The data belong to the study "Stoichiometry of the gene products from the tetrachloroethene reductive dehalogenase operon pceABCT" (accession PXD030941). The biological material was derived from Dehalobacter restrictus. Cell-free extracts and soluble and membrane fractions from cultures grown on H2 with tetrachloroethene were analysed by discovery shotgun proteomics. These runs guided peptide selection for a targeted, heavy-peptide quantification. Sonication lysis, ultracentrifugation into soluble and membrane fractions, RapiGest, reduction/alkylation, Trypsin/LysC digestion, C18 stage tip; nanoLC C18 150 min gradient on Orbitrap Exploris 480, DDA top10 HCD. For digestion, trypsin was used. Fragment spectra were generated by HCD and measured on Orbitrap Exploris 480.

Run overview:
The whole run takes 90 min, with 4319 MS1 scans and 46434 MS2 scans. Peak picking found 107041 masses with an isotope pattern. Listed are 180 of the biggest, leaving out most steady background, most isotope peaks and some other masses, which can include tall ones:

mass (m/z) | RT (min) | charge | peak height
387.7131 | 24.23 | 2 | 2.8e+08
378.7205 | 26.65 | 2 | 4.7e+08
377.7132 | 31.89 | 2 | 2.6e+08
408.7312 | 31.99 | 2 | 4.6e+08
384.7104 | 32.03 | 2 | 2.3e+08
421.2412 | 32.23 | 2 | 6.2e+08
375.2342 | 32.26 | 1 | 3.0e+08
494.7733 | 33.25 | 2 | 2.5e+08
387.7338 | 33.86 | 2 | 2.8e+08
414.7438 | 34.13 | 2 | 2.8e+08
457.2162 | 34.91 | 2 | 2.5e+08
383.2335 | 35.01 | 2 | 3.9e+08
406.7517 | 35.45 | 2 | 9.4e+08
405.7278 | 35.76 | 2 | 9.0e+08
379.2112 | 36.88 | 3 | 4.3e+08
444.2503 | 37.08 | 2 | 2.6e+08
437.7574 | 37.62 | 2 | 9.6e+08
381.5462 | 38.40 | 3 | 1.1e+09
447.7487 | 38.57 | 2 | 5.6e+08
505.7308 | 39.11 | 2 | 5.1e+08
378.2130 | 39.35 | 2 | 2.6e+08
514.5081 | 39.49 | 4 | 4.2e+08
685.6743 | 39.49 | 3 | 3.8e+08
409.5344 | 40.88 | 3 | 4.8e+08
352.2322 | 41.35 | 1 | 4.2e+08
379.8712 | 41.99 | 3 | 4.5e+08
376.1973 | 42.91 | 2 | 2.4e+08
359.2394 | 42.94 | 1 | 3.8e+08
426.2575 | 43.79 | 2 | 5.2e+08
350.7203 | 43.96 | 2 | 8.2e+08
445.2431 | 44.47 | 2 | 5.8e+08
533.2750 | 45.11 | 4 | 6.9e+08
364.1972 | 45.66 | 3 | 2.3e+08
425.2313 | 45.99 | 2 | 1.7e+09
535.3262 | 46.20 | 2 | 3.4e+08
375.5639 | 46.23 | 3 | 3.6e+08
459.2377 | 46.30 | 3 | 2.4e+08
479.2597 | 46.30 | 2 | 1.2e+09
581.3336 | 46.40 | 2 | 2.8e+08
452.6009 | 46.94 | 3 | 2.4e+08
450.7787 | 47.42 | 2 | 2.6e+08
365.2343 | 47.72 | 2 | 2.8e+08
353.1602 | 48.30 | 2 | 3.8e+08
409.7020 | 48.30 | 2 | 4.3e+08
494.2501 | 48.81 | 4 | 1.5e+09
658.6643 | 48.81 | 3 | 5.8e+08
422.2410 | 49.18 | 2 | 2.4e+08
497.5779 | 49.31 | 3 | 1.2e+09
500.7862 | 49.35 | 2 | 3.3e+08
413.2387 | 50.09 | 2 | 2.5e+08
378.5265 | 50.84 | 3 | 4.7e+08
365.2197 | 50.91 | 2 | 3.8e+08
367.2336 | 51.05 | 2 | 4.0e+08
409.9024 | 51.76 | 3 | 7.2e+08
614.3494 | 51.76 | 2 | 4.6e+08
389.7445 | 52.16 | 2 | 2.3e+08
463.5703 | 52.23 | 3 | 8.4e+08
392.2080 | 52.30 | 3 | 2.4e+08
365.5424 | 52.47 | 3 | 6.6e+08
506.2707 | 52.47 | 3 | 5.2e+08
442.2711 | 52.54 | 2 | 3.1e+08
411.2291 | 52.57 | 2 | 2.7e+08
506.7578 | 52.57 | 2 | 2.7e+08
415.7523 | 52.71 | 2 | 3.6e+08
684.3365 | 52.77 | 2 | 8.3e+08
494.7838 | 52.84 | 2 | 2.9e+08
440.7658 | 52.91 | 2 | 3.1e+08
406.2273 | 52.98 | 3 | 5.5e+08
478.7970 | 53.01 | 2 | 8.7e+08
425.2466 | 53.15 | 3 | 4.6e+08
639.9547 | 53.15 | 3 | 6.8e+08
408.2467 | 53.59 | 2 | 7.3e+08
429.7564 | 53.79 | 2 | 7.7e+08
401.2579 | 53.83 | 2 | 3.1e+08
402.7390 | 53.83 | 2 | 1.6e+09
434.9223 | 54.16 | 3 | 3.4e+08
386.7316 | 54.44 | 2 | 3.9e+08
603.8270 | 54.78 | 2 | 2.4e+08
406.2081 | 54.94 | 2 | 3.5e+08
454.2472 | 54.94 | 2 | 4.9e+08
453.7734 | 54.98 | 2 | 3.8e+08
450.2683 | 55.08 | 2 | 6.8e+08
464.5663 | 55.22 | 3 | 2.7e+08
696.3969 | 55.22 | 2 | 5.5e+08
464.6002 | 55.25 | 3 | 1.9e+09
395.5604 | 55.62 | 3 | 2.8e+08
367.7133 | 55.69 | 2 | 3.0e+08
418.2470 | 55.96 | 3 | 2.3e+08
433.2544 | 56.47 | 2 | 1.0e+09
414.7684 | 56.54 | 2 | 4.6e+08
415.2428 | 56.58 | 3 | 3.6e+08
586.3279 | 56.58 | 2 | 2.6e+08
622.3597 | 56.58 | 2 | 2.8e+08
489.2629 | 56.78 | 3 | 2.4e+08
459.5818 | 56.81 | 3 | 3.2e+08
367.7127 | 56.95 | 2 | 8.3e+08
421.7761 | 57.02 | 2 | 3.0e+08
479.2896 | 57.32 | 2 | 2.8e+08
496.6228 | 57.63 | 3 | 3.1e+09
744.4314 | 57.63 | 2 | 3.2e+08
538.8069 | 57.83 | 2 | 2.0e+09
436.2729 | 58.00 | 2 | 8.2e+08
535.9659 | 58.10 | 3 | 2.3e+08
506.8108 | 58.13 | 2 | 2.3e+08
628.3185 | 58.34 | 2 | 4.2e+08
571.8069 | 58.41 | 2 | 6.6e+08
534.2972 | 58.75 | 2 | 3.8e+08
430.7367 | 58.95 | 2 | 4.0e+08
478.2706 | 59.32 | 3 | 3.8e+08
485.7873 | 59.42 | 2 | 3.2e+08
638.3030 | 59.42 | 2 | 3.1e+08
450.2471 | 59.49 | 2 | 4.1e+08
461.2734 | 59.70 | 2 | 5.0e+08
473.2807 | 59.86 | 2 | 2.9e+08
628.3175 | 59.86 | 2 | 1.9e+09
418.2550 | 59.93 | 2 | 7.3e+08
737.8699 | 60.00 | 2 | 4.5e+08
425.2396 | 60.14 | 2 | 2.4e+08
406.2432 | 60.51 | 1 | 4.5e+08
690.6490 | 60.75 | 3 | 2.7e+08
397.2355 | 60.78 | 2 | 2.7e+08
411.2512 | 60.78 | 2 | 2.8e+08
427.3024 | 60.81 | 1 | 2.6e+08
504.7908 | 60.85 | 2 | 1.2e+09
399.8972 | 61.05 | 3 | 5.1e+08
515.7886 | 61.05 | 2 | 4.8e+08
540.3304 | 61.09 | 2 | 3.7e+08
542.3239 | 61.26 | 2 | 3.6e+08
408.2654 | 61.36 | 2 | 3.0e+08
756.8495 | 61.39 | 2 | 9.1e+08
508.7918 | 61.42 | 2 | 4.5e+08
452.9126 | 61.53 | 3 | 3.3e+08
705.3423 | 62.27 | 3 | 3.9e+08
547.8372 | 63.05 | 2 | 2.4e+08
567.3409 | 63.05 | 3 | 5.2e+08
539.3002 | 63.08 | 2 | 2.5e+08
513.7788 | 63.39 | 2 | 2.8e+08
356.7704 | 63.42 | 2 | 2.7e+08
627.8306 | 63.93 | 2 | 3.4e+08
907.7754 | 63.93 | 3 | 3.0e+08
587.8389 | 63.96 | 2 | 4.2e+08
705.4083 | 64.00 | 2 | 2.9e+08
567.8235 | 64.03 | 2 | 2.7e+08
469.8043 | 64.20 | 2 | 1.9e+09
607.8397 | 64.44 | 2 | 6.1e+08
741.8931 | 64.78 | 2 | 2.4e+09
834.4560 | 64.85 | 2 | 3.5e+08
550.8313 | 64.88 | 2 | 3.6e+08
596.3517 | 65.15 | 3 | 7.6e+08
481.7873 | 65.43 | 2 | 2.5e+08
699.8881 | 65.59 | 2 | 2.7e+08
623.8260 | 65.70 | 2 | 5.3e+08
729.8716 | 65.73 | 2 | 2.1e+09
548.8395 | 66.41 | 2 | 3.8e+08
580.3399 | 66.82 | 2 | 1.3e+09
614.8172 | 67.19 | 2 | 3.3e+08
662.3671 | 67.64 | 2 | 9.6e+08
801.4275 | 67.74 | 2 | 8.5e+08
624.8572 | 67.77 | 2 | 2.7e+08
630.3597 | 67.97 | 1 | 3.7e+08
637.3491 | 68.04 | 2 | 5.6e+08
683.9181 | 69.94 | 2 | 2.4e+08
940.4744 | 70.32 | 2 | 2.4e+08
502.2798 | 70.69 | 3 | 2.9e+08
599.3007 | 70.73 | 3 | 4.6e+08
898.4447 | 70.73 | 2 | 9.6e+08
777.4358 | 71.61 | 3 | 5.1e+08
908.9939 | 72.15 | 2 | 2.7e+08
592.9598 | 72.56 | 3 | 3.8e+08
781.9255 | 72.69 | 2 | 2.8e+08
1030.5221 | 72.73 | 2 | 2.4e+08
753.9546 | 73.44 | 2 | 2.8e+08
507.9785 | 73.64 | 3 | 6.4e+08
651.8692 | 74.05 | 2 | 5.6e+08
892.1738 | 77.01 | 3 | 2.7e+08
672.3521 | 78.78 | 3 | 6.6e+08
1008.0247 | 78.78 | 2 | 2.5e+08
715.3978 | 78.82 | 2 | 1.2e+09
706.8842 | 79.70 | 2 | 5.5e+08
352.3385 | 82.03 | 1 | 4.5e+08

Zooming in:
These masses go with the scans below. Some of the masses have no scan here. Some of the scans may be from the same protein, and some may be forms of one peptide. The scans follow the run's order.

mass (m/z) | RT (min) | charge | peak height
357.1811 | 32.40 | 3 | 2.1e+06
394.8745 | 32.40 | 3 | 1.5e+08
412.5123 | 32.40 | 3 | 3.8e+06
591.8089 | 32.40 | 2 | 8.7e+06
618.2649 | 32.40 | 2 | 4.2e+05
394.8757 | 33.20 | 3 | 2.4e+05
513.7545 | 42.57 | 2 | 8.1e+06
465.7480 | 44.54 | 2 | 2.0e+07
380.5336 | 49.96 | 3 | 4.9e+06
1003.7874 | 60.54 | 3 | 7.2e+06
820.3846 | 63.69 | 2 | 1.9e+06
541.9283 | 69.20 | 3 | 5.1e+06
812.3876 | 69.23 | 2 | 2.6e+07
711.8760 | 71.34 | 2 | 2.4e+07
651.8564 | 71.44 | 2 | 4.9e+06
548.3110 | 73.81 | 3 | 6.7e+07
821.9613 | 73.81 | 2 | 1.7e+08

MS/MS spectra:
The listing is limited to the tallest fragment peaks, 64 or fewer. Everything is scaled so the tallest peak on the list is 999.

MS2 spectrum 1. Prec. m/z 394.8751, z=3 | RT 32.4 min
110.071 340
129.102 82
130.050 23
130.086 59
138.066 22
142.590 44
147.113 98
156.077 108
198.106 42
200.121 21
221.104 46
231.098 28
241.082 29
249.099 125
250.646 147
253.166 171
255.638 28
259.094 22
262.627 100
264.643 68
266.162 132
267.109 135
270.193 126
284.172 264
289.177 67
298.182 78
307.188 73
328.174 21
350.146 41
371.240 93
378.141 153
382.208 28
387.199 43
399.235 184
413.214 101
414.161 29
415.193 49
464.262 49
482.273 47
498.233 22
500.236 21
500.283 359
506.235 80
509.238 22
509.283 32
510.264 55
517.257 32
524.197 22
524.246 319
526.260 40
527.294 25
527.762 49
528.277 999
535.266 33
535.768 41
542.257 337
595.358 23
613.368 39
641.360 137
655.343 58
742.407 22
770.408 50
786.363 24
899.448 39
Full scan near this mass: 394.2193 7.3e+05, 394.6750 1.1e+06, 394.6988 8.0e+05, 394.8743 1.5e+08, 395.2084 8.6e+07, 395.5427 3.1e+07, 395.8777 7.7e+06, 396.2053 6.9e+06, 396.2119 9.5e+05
Assignments:
m/z 147.113: y1
m/z 284.172: y2
m/z 142.590: y2 2+
m/z 413.214: y3
m/z 542.257: y4
m/z 655.343: y5
m/z 328.174: y5 2+
m/z 535.266: y8 2+
m/z 270.193: b2
m/z 399.235: b3
m/z 200.121: b3 2+
m/z 528.277: b4
m/z 264.643: b4 2+
m/z 641.360: b5
m/z 770.408: b6
m/z 899.448: b7
m/z 129.102: y1-H2O
m/z 130.086: y1-NH3
m/z 266.162: y2-H2O
m/z 198.106: y3-H2O 2+
m/z 524.246: y4-H2O
m/z 262.627: y4-H2O 2+
m/z 526.260: y8-H2O 2+
m/z 253.166: b2-NH3
m/z 382.208: b3-NH3
m/z 510.264: b4-H2O
m/z 255.638: b4-H2O 2+
m/z 371.240: a3
m/z 500.283: a4
m/z 613.368: a5
m/z 742.407: a6
m/z 231.098: int(EE-CO)
m/z 241.082: int(EE-H2O)
m/z 249.099: int(EH-H2O)
m/z 259.094: int(EE)
m/z 267.109: int(EH)
m/z 415.193: int(REE)
m/z 509.238: int(IEEH)
m/z 110.071: imm H
m/z 535.768: y8 2+ M+1
Ranked matches:
1. LREEIEEHK (almost certain)
From: Protein GrpE (grpE, A0A857DHN0)

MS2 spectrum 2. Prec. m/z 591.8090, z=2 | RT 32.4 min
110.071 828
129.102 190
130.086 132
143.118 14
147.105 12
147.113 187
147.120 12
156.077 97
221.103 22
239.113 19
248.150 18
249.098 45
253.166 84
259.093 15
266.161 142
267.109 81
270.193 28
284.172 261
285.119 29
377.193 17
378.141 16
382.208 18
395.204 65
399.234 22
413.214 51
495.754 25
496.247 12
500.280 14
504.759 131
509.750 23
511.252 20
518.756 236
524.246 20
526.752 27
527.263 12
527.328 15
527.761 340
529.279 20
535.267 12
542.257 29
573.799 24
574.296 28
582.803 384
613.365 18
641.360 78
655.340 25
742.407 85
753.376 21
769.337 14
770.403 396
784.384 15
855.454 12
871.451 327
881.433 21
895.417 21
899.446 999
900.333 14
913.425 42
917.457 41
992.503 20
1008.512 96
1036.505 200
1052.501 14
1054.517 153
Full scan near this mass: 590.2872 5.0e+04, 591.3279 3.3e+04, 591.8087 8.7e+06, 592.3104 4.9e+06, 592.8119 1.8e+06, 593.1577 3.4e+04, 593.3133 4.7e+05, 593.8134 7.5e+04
The same neutral mass as scan 1, in a different charge state and at about the same time. Shared peaks include that scan's b6, b7, y1, y2, y3, y4, y5 and y8 2+.
Assignments:
m/z 147.113: y1
m/z 284.172: y2
m/z 413.214: y3
m/z 542.257: y4
m/z 655.340: y5
m/z 784.384: y6
m/z 913.425: y7
m/z 535.267: y8 2+
m/z 270.193: b2
m/z 399.234: b3
m/z 641.360: b5
m/z 770.403: b6
m/z 899.446: b7
m/z 1036.505: b8
m/z 518.756: b8 2+
m/z 129.102: y1-H2O
m/z 130.086: y1-NH3
m/z 266.161: y2-H2O
m/z 395.204: y3-H2O
m/z 524.246: y4-H2O
m/z 895.417: y7-H2O
m/z 1052.501: y8-NH3
m/z 526.752: y8-NH3 2+
m/z 253.166: b2-NH3
m/z 382.208: b3-NH3
m/z 511.252: b4-NH3
m/z 753.376: b6-NH3
m/z 377.193: b6-NH3 2+
m/z 881.433: b7-H2O
m/z 509.750: b8-H2O 2+
m/z 613.365: a5
m/z 742.407: a6
m/z 871.451: a7
m/z 1008.512: a8
m/z 582.803: parent-H2O 2+
m/z 239.113: int(EH-CO)
m/z 249.098: int(EH-H2O)
m/z 259.093: int(EE)
m/z 267.109: int(EH)
m/z 110.071: imm H
Ranked matches:
1. LREEIEEHK (almost certain)
From: Protein GrpE (grpE, A0A857DHN0)

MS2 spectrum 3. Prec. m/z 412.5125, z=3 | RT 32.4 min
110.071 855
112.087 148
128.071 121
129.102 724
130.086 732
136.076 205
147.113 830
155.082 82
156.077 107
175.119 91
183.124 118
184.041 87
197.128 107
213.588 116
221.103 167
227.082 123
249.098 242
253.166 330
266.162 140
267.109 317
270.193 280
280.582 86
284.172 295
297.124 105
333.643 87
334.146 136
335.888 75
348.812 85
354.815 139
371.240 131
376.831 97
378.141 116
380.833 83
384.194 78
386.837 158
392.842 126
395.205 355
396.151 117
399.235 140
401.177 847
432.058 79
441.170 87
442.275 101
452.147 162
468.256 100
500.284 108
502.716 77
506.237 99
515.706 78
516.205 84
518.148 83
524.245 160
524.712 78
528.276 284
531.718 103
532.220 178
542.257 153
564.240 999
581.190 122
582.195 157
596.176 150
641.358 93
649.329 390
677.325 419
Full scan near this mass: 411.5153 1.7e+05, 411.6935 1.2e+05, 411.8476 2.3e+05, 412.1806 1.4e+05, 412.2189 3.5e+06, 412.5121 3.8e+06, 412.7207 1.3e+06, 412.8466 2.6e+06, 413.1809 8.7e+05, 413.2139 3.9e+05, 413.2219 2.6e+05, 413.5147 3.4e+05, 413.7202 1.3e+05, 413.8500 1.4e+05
Compared with scan 1, the neutral mass is about 52.91 Da heavier. Shared peaks include that scan's b2, y1, y2 and y4. Moved by the same mass: that scan's b3 to 452.147, b4 to 581.190.
Assignments:
m/z 147.113: y1
m/z 284.172: y2
m/z 542.257: y4
m/z 270.193: b2
m/z 452.147: b3
m/z 581.190: b4
m/z 129.102: y1-H2O
m/z 130.086: y1-NH3
m/z 266.162: y2-H2O
m/z 395.205: y3-H2O
m/z 524.245: y4-H2O
m/z 253.166: b2-NH3
m/z 378.141: int(EEH-H2O)
m/z 396.151: int(EEH)
m/z 110.071: imm H
m/z 112.087: imm R-NH3
Ranked matches:
1. LREEIEEHK and an iron(III) ion in place of three protons (+52.911 Da), position not fixed by the fragments (highly likely)
From: Protein GrpE (grpE, A0A857DHN0)

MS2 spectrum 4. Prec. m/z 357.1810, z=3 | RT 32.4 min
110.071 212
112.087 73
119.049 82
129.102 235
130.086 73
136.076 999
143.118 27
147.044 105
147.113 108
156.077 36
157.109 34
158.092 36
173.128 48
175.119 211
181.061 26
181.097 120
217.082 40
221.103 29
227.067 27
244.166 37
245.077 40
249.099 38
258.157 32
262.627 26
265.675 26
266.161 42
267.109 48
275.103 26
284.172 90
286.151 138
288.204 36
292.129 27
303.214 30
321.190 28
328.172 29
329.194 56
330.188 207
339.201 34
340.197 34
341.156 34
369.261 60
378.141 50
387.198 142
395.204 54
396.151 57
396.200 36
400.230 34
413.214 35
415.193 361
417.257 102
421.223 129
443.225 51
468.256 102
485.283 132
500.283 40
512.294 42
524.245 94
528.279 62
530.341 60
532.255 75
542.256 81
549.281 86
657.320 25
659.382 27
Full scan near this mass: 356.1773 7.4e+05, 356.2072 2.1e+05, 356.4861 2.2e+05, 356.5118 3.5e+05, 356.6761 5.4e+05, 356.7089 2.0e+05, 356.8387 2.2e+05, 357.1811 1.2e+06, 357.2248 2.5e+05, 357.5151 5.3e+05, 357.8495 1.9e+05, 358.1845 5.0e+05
Compared with scan 2, the neutral mass is about 113.08 Da lighter. The two peak together, so the shorter may have broken off the longer in the ion source. Shared peaks include that scan's y1, y2, y3 and y4. Shifted by that mass: that scan's b3 to 286.151 (b2 here), b5 to 528.279 (b4 here), b6 to 657.320 (b5 here).
Assignments:
m/z 147.113: y1
m/z 284.172: y2
m/z 413.214: y3
m/z 542.256: y4
m/z 328.172: y5 2+
m/z 286.151: b2
m/z 415.193: b3
m/z 528.279: b4
m/z 657.320: b5
m/z 129.102: y1-H2O
m/z 130.086: y1-NH3
m/z 266.161: y2-H2O
m/z 395.204: y3-H2O
m/z 524.245: y4-H2O
m/z 262.627: y4-H2O 2+
m/z 258.157: a2
m/z 387.198: a3
m/z 500.283: a4
m/z 378.141: int(EEH-H2O)
m/z 396.151: int(EEH)
m/z 110.071: imm H
m/z 112.087: imm R-NH3
Ranked matches:
1. REEIEEHK (almost certain)
From: Protein GrpE (grpE, A0A857DHN0)

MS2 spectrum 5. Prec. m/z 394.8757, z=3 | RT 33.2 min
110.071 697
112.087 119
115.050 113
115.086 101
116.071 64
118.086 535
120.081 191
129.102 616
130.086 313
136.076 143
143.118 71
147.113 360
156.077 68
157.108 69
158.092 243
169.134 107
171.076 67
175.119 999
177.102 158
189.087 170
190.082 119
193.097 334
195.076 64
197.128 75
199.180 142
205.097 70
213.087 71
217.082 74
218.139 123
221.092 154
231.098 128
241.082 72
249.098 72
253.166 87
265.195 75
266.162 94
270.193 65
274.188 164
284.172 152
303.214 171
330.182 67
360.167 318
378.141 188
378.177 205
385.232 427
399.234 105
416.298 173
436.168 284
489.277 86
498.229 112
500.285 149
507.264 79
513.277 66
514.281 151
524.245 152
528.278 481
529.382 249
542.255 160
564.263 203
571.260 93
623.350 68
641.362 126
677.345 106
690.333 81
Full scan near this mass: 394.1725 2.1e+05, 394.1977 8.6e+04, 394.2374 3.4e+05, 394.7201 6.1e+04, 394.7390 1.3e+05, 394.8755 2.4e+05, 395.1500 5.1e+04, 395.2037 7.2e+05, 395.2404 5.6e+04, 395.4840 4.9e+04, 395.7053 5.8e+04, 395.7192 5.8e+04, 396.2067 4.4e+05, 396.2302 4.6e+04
Same precursor as scan 1. Shared peaks include scan 1's b2, b3, b4, b5, y1, y2 and y4.
Assignments:
m/z 147.113: y1
m/z 284.172: y2
m/z 542.255: y4
m/z 270.193: b2
m/z 399.234: b3
m/z 528.278: b4
m/z 641.362: b5
m/z 129.102: y1-H2O
m/z 130.086: y1-NH3
m/z 266.162: y2-H2O
m/z 524.245: y4-H2O
m/z 253.166: b2-NH3
m/z 623.350: b5-H2O
m/z 500.285: a4
m/z 110.071: imm H
m/z 112.087: imm R-NH3
Ranked matches:
1. LREEIEEHK (almost certain)
From: Protein GrpE (grpE, A0A857DHN0)

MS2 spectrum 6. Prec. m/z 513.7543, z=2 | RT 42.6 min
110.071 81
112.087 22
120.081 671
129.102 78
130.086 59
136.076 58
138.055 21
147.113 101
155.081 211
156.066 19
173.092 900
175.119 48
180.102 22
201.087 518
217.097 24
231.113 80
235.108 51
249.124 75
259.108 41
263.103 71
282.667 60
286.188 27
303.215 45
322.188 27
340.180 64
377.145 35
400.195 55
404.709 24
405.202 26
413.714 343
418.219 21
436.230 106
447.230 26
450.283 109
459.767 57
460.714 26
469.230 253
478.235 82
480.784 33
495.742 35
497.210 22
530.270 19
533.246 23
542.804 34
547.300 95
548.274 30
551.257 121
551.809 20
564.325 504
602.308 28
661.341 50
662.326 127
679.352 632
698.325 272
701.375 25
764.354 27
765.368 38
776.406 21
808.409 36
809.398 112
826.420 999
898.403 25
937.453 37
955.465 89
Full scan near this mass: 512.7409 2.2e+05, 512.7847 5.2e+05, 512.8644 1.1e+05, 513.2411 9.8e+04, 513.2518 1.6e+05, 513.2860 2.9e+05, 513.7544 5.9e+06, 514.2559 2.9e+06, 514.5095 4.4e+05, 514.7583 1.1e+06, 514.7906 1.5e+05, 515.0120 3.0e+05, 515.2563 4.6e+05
Assignments:
m/z 147.113: y1
m/z 303.215: y2
m/z 450.283: y3
m/z 564.325: y4
m/z 282.667: y4 2+
m/z 679.352: y5
m/z 340.180: y5 2+
m/z 826.420: y6
m/z 413.714: y6 2+
m/z 955.465: y7
m/z 478.235: y7 2+
m/z 201.087: b2
m/z 129.102: y1-H2O
m/z 130.086: y1-NH3
m/z 286.188: y2-NH3
m/z 547.300: y4-NH3
m/z 661.341: y5-H2O
m/z 662.326: y5-NH3
m/z 808.409: y6-H2O
m/z 809.398: y6-NH3
m/z 404.709: y6-H2O 2+
m/z 405.202: y6-NH3 2+
m/z 937.453: y7-H2O
m/z 469.230: y7-H2O 2+
m/z 173.092: a2
m/z 235.108: int(FD-CO)
m/z 263.103: int(FD)
m/z 377.145: int(FDN)
m/z 418.219: int(NFR)
m/z 533.246: int(DNFR)
m/z 112.087: imm R-NH3
m/z 120.081: imm F
Ranked matches:
1. AEFDNFRK (almost certain)
From: Protein GrpE (grpE, A0A857DHN0)

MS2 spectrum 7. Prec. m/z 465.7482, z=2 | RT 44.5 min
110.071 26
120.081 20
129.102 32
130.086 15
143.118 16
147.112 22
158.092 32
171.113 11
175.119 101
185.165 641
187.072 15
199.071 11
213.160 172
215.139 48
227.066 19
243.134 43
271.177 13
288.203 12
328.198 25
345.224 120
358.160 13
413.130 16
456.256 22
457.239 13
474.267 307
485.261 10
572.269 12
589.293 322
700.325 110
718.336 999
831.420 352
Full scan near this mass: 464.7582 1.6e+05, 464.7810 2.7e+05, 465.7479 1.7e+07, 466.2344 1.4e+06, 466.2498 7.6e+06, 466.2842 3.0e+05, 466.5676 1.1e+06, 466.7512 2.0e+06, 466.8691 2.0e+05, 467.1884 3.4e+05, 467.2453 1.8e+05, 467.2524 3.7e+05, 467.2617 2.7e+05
Assignments:
m/z 175.119: y1
m/z 288.203: y2
m/z 345.224: y3
m/z 474.267: y4
m/z 589.293: y5
m/z 718.336: y6
m/z 831.420: y7
m/z 213.160: b2
m/z 158.092: y1-NH3
m/z 271.177: y2-NH3
m/z 328.198: y3-NH3
m/z 456.256: y4-H2O
m/z 572.269: y5-NH3
m/z 700.325: y6-H2O
m/z 185.165: a2
m/z 457.239: parent-NH3 2+
m/z 143.118: int(GL-CO)
m/z 171.113: int(GL)
m/z 187.072: int(EG)
m/z 215.139: int(LE-CO)
m/z 243.134: int(LE)
m/z 358.160: int(LED)
Ranked matches:
1. VLEDEGLR (almost certain)
From: Protein GrpE (grpE, A0A857DHN0)

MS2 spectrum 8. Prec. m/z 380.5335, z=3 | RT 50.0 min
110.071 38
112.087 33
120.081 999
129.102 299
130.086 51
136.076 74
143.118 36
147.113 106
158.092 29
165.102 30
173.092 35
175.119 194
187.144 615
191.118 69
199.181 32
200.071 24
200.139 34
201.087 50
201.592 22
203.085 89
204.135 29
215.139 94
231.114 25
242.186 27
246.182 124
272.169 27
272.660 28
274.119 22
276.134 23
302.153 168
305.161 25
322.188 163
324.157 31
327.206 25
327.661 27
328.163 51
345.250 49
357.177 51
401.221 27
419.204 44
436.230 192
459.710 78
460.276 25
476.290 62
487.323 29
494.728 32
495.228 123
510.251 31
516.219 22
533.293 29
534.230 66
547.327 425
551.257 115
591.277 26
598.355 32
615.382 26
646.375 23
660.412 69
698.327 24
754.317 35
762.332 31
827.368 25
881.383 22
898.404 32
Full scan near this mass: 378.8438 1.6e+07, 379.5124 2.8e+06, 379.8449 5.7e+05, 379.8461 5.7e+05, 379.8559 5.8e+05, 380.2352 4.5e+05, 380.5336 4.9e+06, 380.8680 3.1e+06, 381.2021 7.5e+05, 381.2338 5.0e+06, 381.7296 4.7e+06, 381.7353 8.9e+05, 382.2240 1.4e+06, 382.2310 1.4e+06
Assignments:
m/z 175.119: y1
m/z 322.188: y2
m/z 436.230: y3
m/z 551.257: y4
m/z 276.134: y4 2+
m/z 698.327: y5
m/z 827.368: y6
m/z 898.404: y7
m/z 242.186: b2
m/z 158.092: y1-NH3
m/z 305.161: y2-NH3
m/z 419.204: y3-NH3
m/z 534.230: y4-NH3
m/z 881.383: y7-NH3
m/z 112.087: imm R-NH3
m/z 120.081: imm F
Ranked matches:
1. LKAEFDNFR (almost certain)
From: Protein GrpE (grpE, A0A857DHN0)

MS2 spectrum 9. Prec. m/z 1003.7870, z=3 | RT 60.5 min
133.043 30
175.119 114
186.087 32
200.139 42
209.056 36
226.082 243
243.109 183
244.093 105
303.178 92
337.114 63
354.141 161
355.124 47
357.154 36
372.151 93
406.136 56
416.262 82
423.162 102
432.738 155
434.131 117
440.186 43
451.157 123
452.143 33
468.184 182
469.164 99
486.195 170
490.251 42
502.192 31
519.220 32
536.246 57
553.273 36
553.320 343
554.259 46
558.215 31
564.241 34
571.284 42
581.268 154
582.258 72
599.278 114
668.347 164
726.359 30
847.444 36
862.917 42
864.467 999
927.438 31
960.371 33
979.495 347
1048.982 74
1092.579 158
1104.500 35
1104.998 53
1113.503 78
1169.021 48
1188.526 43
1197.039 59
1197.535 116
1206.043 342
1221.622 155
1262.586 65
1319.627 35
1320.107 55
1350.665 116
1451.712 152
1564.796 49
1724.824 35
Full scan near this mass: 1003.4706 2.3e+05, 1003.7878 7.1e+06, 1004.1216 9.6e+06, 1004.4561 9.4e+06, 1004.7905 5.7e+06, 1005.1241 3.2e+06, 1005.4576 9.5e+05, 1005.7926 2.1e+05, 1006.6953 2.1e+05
Assignments:
m/z 175.119: y1
m/z 303.178: y2
m/z 416.262: y3
m/z 553.320: y4
m/z 668.347: y5
m/z 864.467: y7
m/z 432.738: y7 2+
m/z 979.495: y8
m/z 490.251: y8 2+
m/z 1092.579: y9
m/z 1221.622: y10
m/z 1350.665: y11
m/z 1451.712: y12
m/z 726.359: y12 2+
m/z 1564.796: y13
m/z 1724.824: y14
m/z 862.917: y14 2+
m/z 927.438: y15 2+
m/z 1048.982: y17 2+
m/z 1113.503: y18 2+
m/z 1206.043: y20 2+
m/z 1262.586: y21 2+
m/z 244.093: b2
m/z 372.151: b3
m/z 486.195: b4
m/z 599.278: b5
m/z 847.444: y7-NH3
m/z 1104.500: y18-H2O 2+
m/z 1104.998: y18-NH3 2+
m/z 1169.021: y19-NH3 2+
m/z 1197.039: y20-H2O 2+
m/z 1197.535: y20-NH3 2+
m/z 226.082: b2-H2O
m/z 354.141: b3-H2O
m/z 355.124: b3-NH3
m/z 468.184: b4-H2O
m/z 469.164: b4-NH3
m/z 581.268: b5-H2O
m/z 582.258: b5-NH3
m/z 571.284: a5
m/z 186.087: int(GQ)
m/z 243.109: int(NQ)
m/z 357.154: int(NQN)
m/z 133.043: imm C(cam)
Ranked matches:
1. ENQNIGQENEEC[+57.0215]LTEEIDPVDHLQR (almost certain)
From: Protein GrpE (grpE, A0A857DHN0)

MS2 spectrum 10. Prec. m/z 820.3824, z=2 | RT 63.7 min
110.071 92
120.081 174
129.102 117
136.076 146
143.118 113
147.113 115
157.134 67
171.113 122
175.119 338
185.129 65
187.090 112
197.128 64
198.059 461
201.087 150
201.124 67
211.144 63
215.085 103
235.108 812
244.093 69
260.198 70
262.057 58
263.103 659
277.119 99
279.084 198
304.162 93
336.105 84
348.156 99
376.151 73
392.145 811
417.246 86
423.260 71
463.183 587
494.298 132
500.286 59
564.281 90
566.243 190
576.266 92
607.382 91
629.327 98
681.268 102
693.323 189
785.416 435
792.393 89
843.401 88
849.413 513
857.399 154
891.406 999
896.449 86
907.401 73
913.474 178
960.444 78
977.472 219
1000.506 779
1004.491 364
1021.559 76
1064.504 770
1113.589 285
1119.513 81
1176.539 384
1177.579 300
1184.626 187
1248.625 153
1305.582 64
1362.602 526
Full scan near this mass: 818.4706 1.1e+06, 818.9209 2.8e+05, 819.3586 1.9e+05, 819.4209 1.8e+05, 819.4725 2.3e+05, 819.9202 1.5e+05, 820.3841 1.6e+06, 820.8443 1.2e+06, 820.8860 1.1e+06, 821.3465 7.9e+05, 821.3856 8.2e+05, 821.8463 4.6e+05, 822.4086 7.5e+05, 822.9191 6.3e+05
Assignments:
m/z 175.119: y1
m/z 304.162: y2
m/z 417.246: y3
m/z 564.281: y4
m/z 693.323: y5
m/z 792.393: y6
m/z 849.413: y7
m/z 977.472: y8
m/z 1064.504: y9
m/z 1177.579: y10
m/z 1248.625: y11
m/z 263.103: b2
m/z 392.145: b3
m/z 463.183: b4
m/z 576.266: b5
m/z 500.286: y4-CH4SO
m/z 629.327: y5-CH4SO
m/z 785.416: y7-CH4SO
m/z 913.474: y8-CH4SO
m/z 960.444: y8-NH3
m/z 1000.506: y9-CH4SO
m/z 1113.589: y10-CH4SO
m/z 1184.626: y11-CH4SO
m/z 235.108: a2
m/z 157.134: int(AL-CO)
m/z 185.129: int(AL)
m/z 201.087: int(EA)
m/z 201.124: int(LS)
m/z 277.119: int(FE)
m/z 348.156: int(FEA)
m/z 376.151: int(VEM[+15.9949])
m/z 120.081: imm F
Ranked matches:
1. DFEALSQGVEM[+15.9949]IER (almost certain)
From: Protein GrpE (grpE, A0A857DHN0)

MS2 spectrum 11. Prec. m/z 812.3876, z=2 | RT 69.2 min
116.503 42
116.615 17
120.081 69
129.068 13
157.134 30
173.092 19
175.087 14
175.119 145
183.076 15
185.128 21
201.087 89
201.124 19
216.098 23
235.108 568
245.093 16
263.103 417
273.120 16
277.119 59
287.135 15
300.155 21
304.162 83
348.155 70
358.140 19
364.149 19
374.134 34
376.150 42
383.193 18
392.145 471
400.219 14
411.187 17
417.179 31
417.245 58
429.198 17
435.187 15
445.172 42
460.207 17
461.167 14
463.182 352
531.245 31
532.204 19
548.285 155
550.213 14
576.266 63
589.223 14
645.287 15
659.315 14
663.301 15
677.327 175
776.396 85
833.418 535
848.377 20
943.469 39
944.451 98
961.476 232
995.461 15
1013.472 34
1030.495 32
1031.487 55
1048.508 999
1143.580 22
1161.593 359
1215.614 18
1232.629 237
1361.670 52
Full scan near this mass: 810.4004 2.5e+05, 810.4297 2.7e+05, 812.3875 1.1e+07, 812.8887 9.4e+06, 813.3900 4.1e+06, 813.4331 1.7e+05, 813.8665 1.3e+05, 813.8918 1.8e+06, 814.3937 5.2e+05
Relative to scan 10, this peptide measures about 15.99 Da lighter. Shared peaks include that scan's b2, b3, b4, b5, y1, y2 and y3. Shifted by that mass: that scan's y4 to 548.285, y5 to 677.327, y6 to 776.396, y7 to 833.418, y8 to 961.476.
Assignments:
m/z 175.119: y1
m/z 304.162: y2
m/z 417.245: y3
m/z 548.285: y4
m/z 677.327: y5
m/z 776.396: y6
m/z 833.418: y7
m/z 961.476: y8
m/z 1048.508: y9
m/z 1161.593: y10
m/z 1232.629: y11
m/z 1361.670: y12
m/z 263.103: b2
m/z 392.145: b3
m/z 463.182: b4
m/z 576.266: b5
m/z 663.301: b6
m/z 848.377: b8
m/z 287.135: y2-NH3
m/z 400.219: y3-NH3
m/z 659.315: y5-H2O
m/z 943.469: y8-H2O
m/z 944.451: y8-NH3
m/z 1030.495: y9-H2O
m/z 1031.487: y9-NH3
m/z 1143.580: y10-H2O
m/z 1215.614: y11-NH3
m/z 245.093: b2-H2O
m/z 374.134: b3-H2O
m/z 445.172: b4-H2O
m/z 645.287: b6-H2O
m/z 235.108: a2
m/z 364.149: a3
m/z 435.187: a4
m/z 157.134: int(AL-CO)
m/z 173.092: int(EA-CO)
m/z 183.076: int(EA-H2O)
m/z 185.128: int(AL)
m/z 201.087: int(EA)
m/z 201.124: int(LS)
m/z 216.098: int(SQ)
m/z 273.120: int(SQG)
m/z 277.119: int(FE)
m/z 348.155: int(FEA)
m/z 417.179: int(GVEM)
m/z 120.081: imm F
Ranked matches:
1. DFEALSQGVEMIER (almost certain)
From: Protein GrpE (grpE, A0A857DHN0)

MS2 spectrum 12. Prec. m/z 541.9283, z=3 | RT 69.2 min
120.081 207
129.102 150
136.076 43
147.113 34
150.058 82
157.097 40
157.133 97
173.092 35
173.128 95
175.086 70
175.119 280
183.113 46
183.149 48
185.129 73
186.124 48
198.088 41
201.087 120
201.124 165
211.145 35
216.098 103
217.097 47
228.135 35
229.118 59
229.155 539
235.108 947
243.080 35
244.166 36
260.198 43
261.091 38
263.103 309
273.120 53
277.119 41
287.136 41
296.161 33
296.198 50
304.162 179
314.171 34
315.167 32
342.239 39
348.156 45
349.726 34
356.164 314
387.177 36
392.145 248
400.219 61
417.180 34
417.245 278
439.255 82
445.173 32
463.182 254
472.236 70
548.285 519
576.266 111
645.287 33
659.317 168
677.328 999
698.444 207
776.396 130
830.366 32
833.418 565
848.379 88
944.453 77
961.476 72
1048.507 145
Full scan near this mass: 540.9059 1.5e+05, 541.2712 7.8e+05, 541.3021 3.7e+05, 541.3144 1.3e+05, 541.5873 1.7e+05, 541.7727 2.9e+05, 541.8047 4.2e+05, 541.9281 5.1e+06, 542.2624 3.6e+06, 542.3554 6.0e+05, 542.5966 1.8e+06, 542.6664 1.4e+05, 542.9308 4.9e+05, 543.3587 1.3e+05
The same neutral mass as scan 11, at another charge and at about the same time. Shared peaks include scan 11's y2, y3, y4, y5, y6, y7, y8 and y9.
Assignments:
m/z 175.119: y1
m/z 304.162: y2
m/z 417.245: y3
m/z 548.285: y4
m/z 677.328: y5
m/z 776.396: y6
m/z 833.418: y7
m/z 961.476: y8
m/z 1048.507: y9
m/z 263.103: b2
m/z 392.145: b3
m/z 463.182: b4
m/z 576.266: b5
m/z 848.379: b8
m/z 287.136: y2-NH3
m/z 400.219: y3-NH3
m/z 659.317: y5-H2O
m/z 944.453: y8-NH3
m/z 472.236: y8-H2O 2+
m/z 445.173: b4-H2O
m/z 645.287: b6-H2O
m/z 830.366: b8-H2O
m/z 235.108: a2
m/z 129.102: int(GV-CO)
m/z 157.097: int(GV)
m/z 157.133: int(AL-CO)
m/z 173.092: int(EA-CO)
m/z 173.128: int(LS-CO)
m/z 183.113: int(LS-H2O)
m/z 185.129: int(AL)
m/z 198.088: int(SQ-H2O)
m/z 201.087: int(EA)
m/z 201.124: int(LS)
m/z 216.098: int(SQ)
m/z 229.118: int(VE)
m/z 243.080: int(EM-H2O)
m/z 261.091: int(EM)
m/z 273.120: int(SQG)
m/z 277.119: int(FE)
m/z 296.161: int(EAL-H2O)
m/z 314.171: int(EAL)
m/z 348.156: int(FEA)
m/z 417.180: int(GVEM)
m/z 120.081: imm F
Ranked matches:
1. DFEALSQGVEMIER (almost certain)
From: Protein GrpE (grpE, A0A857DHN0)

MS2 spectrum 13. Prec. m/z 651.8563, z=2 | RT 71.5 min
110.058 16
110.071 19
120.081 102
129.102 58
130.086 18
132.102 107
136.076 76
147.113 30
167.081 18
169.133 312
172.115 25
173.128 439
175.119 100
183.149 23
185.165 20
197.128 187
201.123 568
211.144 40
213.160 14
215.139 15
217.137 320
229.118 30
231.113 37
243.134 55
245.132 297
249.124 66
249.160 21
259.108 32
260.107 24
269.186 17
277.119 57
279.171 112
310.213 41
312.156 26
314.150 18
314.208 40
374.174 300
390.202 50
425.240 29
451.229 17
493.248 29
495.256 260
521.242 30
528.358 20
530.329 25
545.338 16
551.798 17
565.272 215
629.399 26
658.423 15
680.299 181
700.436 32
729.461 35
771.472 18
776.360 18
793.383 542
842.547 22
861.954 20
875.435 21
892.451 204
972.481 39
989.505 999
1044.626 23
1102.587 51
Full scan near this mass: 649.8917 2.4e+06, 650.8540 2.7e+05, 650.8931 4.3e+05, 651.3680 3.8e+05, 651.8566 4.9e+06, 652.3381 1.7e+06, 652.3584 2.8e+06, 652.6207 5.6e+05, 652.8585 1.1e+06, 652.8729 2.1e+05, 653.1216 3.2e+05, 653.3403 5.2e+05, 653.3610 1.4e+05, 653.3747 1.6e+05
Assignments:
m/z 175.119: y1
m/z 451.229: y3
m/z 565.272: y4
m/z 680.299: y5
m/z 793.383: y6
m/z 892.451: y7
m/z 989.505: y8
m/z 495.256: y8 2+
m/z 1102.587: y9
m/z 551.798: y9 2+
m/z 201.123: b2
m/z 314.208: b3
m/z 776.360: y6-NH3
m/z 972.481: y8-NH3
m/z 173.128: a2
m/z 169.133: int(PV-CO)
m/z 183.149: int(LP-CO)
m/z 185.165: int(VL-CO)
m/z 197.128: int(PV)
m/z 211.144: int(LP)
m/z 213.160: int(VL)
m/z 229.118: int(LD)
m/z 249.124: int(FE-CO)
m/z 259.108: int(FE-H2O)
m/z 277.119: int(FE)
m/z 310.213: int(LPV)
m/z 425.240: int(PVLD)
m/z 120.081: imm F
Ranked matches:
1. SLLPVLDNFER (almost certain)
From: Protein GrpE (grpE, A0A857DHN0)

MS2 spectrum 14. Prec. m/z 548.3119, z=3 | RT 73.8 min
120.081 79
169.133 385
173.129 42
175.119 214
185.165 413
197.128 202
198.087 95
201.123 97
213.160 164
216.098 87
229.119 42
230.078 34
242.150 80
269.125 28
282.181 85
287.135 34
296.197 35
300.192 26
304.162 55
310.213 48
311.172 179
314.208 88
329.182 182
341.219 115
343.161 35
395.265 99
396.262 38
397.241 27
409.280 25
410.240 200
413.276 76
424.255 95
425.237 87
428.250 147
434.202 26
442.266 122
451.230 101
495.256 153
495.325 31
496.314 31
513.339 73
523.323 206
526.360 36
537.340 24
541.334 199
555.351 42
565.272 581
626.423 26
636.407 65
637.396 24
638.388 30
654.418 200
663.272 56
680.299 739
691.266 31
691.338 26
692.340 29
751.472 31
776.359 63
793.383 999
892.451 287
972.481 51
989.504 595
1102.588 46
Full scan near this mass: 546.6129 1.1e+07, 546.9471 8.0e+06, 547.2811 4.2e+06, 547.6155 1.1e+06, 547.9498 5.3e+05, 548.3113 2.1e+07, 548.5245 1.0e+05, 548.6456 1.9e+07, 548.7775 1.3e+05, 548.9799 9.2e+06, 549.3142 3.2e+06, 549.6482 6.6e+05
Relative to scan 13, the neutral mass is about 340.22 Da heavier. The peaks in common include scan 13's y3, y4, y5, y6, y7, y8, y8 2+ and y9. Moved by the same mass: scan 13's b2 to 541.334 (b5 here), b3 to 654.418 (b6 here).
Assignments:
m/z 175.119: y1
m/z 304.162: y2
m/z 451.230: y3
m/z 565.272: y4
m/z 680.299: y5
m/z 793.383: y6
m/z 892.451: y7
m/z 989.504: y8
m/z 495.256: y8 2+
m/z 1102.588: y9
m/z 213.160: b2
m/z 341.219: b3
m/z 428.250: b4
m/z 541.334: b5
m/z 654.418: b6
m/z 751.472: b7
m/z 287.135: y2-NH3
m/z 434.202: y3-NH3
m/z 663.272: y5-NH3
m/z 776.359: y6-NH3
m/z 972.481: y8-NH3
m/z 410.240: b4-H2O
m/z 523.323: b5-H2O
m/z 636.407: b6-H2O
m/z 637.396: b6-NH3
m/z 185.165: a2
m/z 513.339: a5
m/z 626.423: a6
m/z 169.133: int(PV-CO)
m/z 173.129: int(SL-CO)
m/z 197.128: int(PV)
m/z 198.087: int(QS-H2O)
m/z 201.123: int(SL)
m/z 216.098: int(QS)
m/z 229.119: int(LD)
m/z 230.078: int(DN)
m/z 242.150: int(IQ)
m/z 296.197: int(SLL-H2O)
m/z 310.213: int(LPV)
m/z 311.172: int(IQS-H2O)
m/z 314.208: int(SLL)
m/z 329.182: int(IQS)
m/z 343.161: int(LDN)
m/z 425.237: int(PVLD)
m/z 442.266: int(IQSL)
m/z 120.081: imm F
Ranked matches:
1. VIQSLLPVLDNFER (almost certain)
From: Protein GrpE (grpE, A0A857DHN0)

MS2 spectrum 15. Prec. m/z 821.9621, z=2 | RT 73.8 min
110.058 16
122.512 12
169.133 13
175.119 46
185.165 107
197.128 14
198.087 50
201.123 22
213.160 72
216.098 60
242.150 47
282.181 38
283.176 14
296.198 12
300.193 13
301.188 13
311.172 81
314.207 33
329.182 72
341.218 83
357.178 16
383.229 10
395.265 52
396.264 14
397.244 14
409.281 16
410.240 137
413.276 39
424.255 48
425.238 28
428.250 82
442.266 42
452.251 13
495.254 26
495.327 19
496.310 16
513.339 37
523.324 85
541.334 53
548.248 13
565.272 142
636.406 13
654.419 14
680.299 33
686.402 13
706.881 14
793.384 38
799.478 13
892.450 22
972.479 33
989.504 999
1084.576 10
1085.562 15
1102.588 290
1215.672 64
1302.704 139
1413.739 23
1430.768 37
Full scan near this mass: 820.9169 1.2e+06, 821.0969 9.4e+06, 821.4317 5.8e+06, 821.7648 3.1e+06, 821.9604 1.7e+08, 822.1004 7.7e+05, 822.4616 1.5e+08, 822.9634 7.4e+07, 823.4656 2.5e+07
Same neutral mass as scan 14, in a different charge state and at about the same time. Shared peaks include scan 14's y1, y4, y5, y6, y7, y8, y8 2+ and y9.
Assignments:
m/z 175.119: y1
m/z 565.272: y4
m/z 680.299: y5
m/z 793.384: y6
m/z 892.450: y7
m/z 989.504: y8
m/z 495.254: y8 2+
m/z 1102.588: y9
m/z 1215.672: y10
m/z 1302.704: y11
m/z 1430.768: y12
m/z 213.160: b2
m/z 341.218: b3
m/z 428.250: b4
m/z 541.334: b5
m/z 654.419: b6
m/z 548.248: y4-NH3
m/z 972.479: y8-NH3
m/z 1084.576: y9-H2O
m/z 1085.562: y9-NH3
m/z 1413.739: y12-NH3
m/z 706.881: y12-H2O 2+
m/z 410.240: b4-H2O
m/z 523.324: b5-H2O
m/z 636.406: b6-H2O
m/z 185.165: a2
m/z 513.339: a5
m/z 169.133: int(PV-CO)
m/z 197.128: int(PV)
m/z 198.087: int(QS-H2O)
m/z 201.123: int(SL)
m/z 216.098: int(QS)
m/z 242.150: int(IQ)
m/z 296.198: int(SLL-H2O)
m/z 311.172: int(IQS-H2O)
m/z 314.207: int(SLL)
m/z 329.182: int(IQS)
m/z 425.238: int(PVLD)
m/z 442.266: int(IQSL)
Ranked matches:
1. VIQSLLPVLDNFER (almost certain)
From: Protein GrpE (grpE, A0A857DHN0)

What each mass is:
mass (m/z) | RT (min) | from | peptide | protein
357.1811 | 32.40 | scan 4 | REEIEEHK | grpE
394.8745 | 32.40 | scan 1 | LREEIEEHK | grpE
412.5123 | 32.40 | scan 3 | LREEIEEHK and an iron(III) ion in place of three protons (+52.911 Da), position not fixed by the fragments | grpE
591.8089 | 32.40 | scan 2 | LREEIEEHK | grpE
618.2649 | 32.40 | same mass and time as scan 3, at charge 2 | LREEIEEHK with an iron(III) ion in place of three protons (+52.911 Da) (unlocalised) | grpE
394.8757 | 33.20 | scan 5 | LREEIEEHK | grpE
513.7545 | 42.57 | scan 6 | AEFDNFRK | grpE
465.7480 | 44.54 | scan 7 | VLEDEGLR | grpE
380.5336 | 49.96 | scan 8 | LKAEFDNFR | grpE
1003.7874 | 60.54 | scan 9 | ENQNIGQENEEC[+57.0215]LTEEIDPVDHLQR | grpE
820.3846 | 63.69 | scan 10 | DFEALSQGVEM[+15.9949]IER | grpE
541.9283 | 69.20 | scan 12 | DFEALSQGVEMIER | grpE
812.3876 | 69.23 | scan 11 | DFEALSQGVEMIER | grpE
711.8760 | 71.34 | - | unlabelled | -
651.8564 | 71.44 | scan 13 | SLLPVLDNFER | grpE
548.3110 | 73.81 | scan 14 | VIQSLLPVLDNFER | grpE
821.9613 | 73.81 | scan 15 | VIQSLLPVLDNFER | grpE

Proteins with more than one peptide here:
- Scans 1, 2, 3, 4, 5, 6, 7, 8, 9, 10, 11, 12, 13, 14 and 15: 9 peptides of Protein GrpE (grpE, A0A857DHN0). These scans cover residues 18-51, 64-73, 90-103, 113-126 and 131-138 of its 191 residues.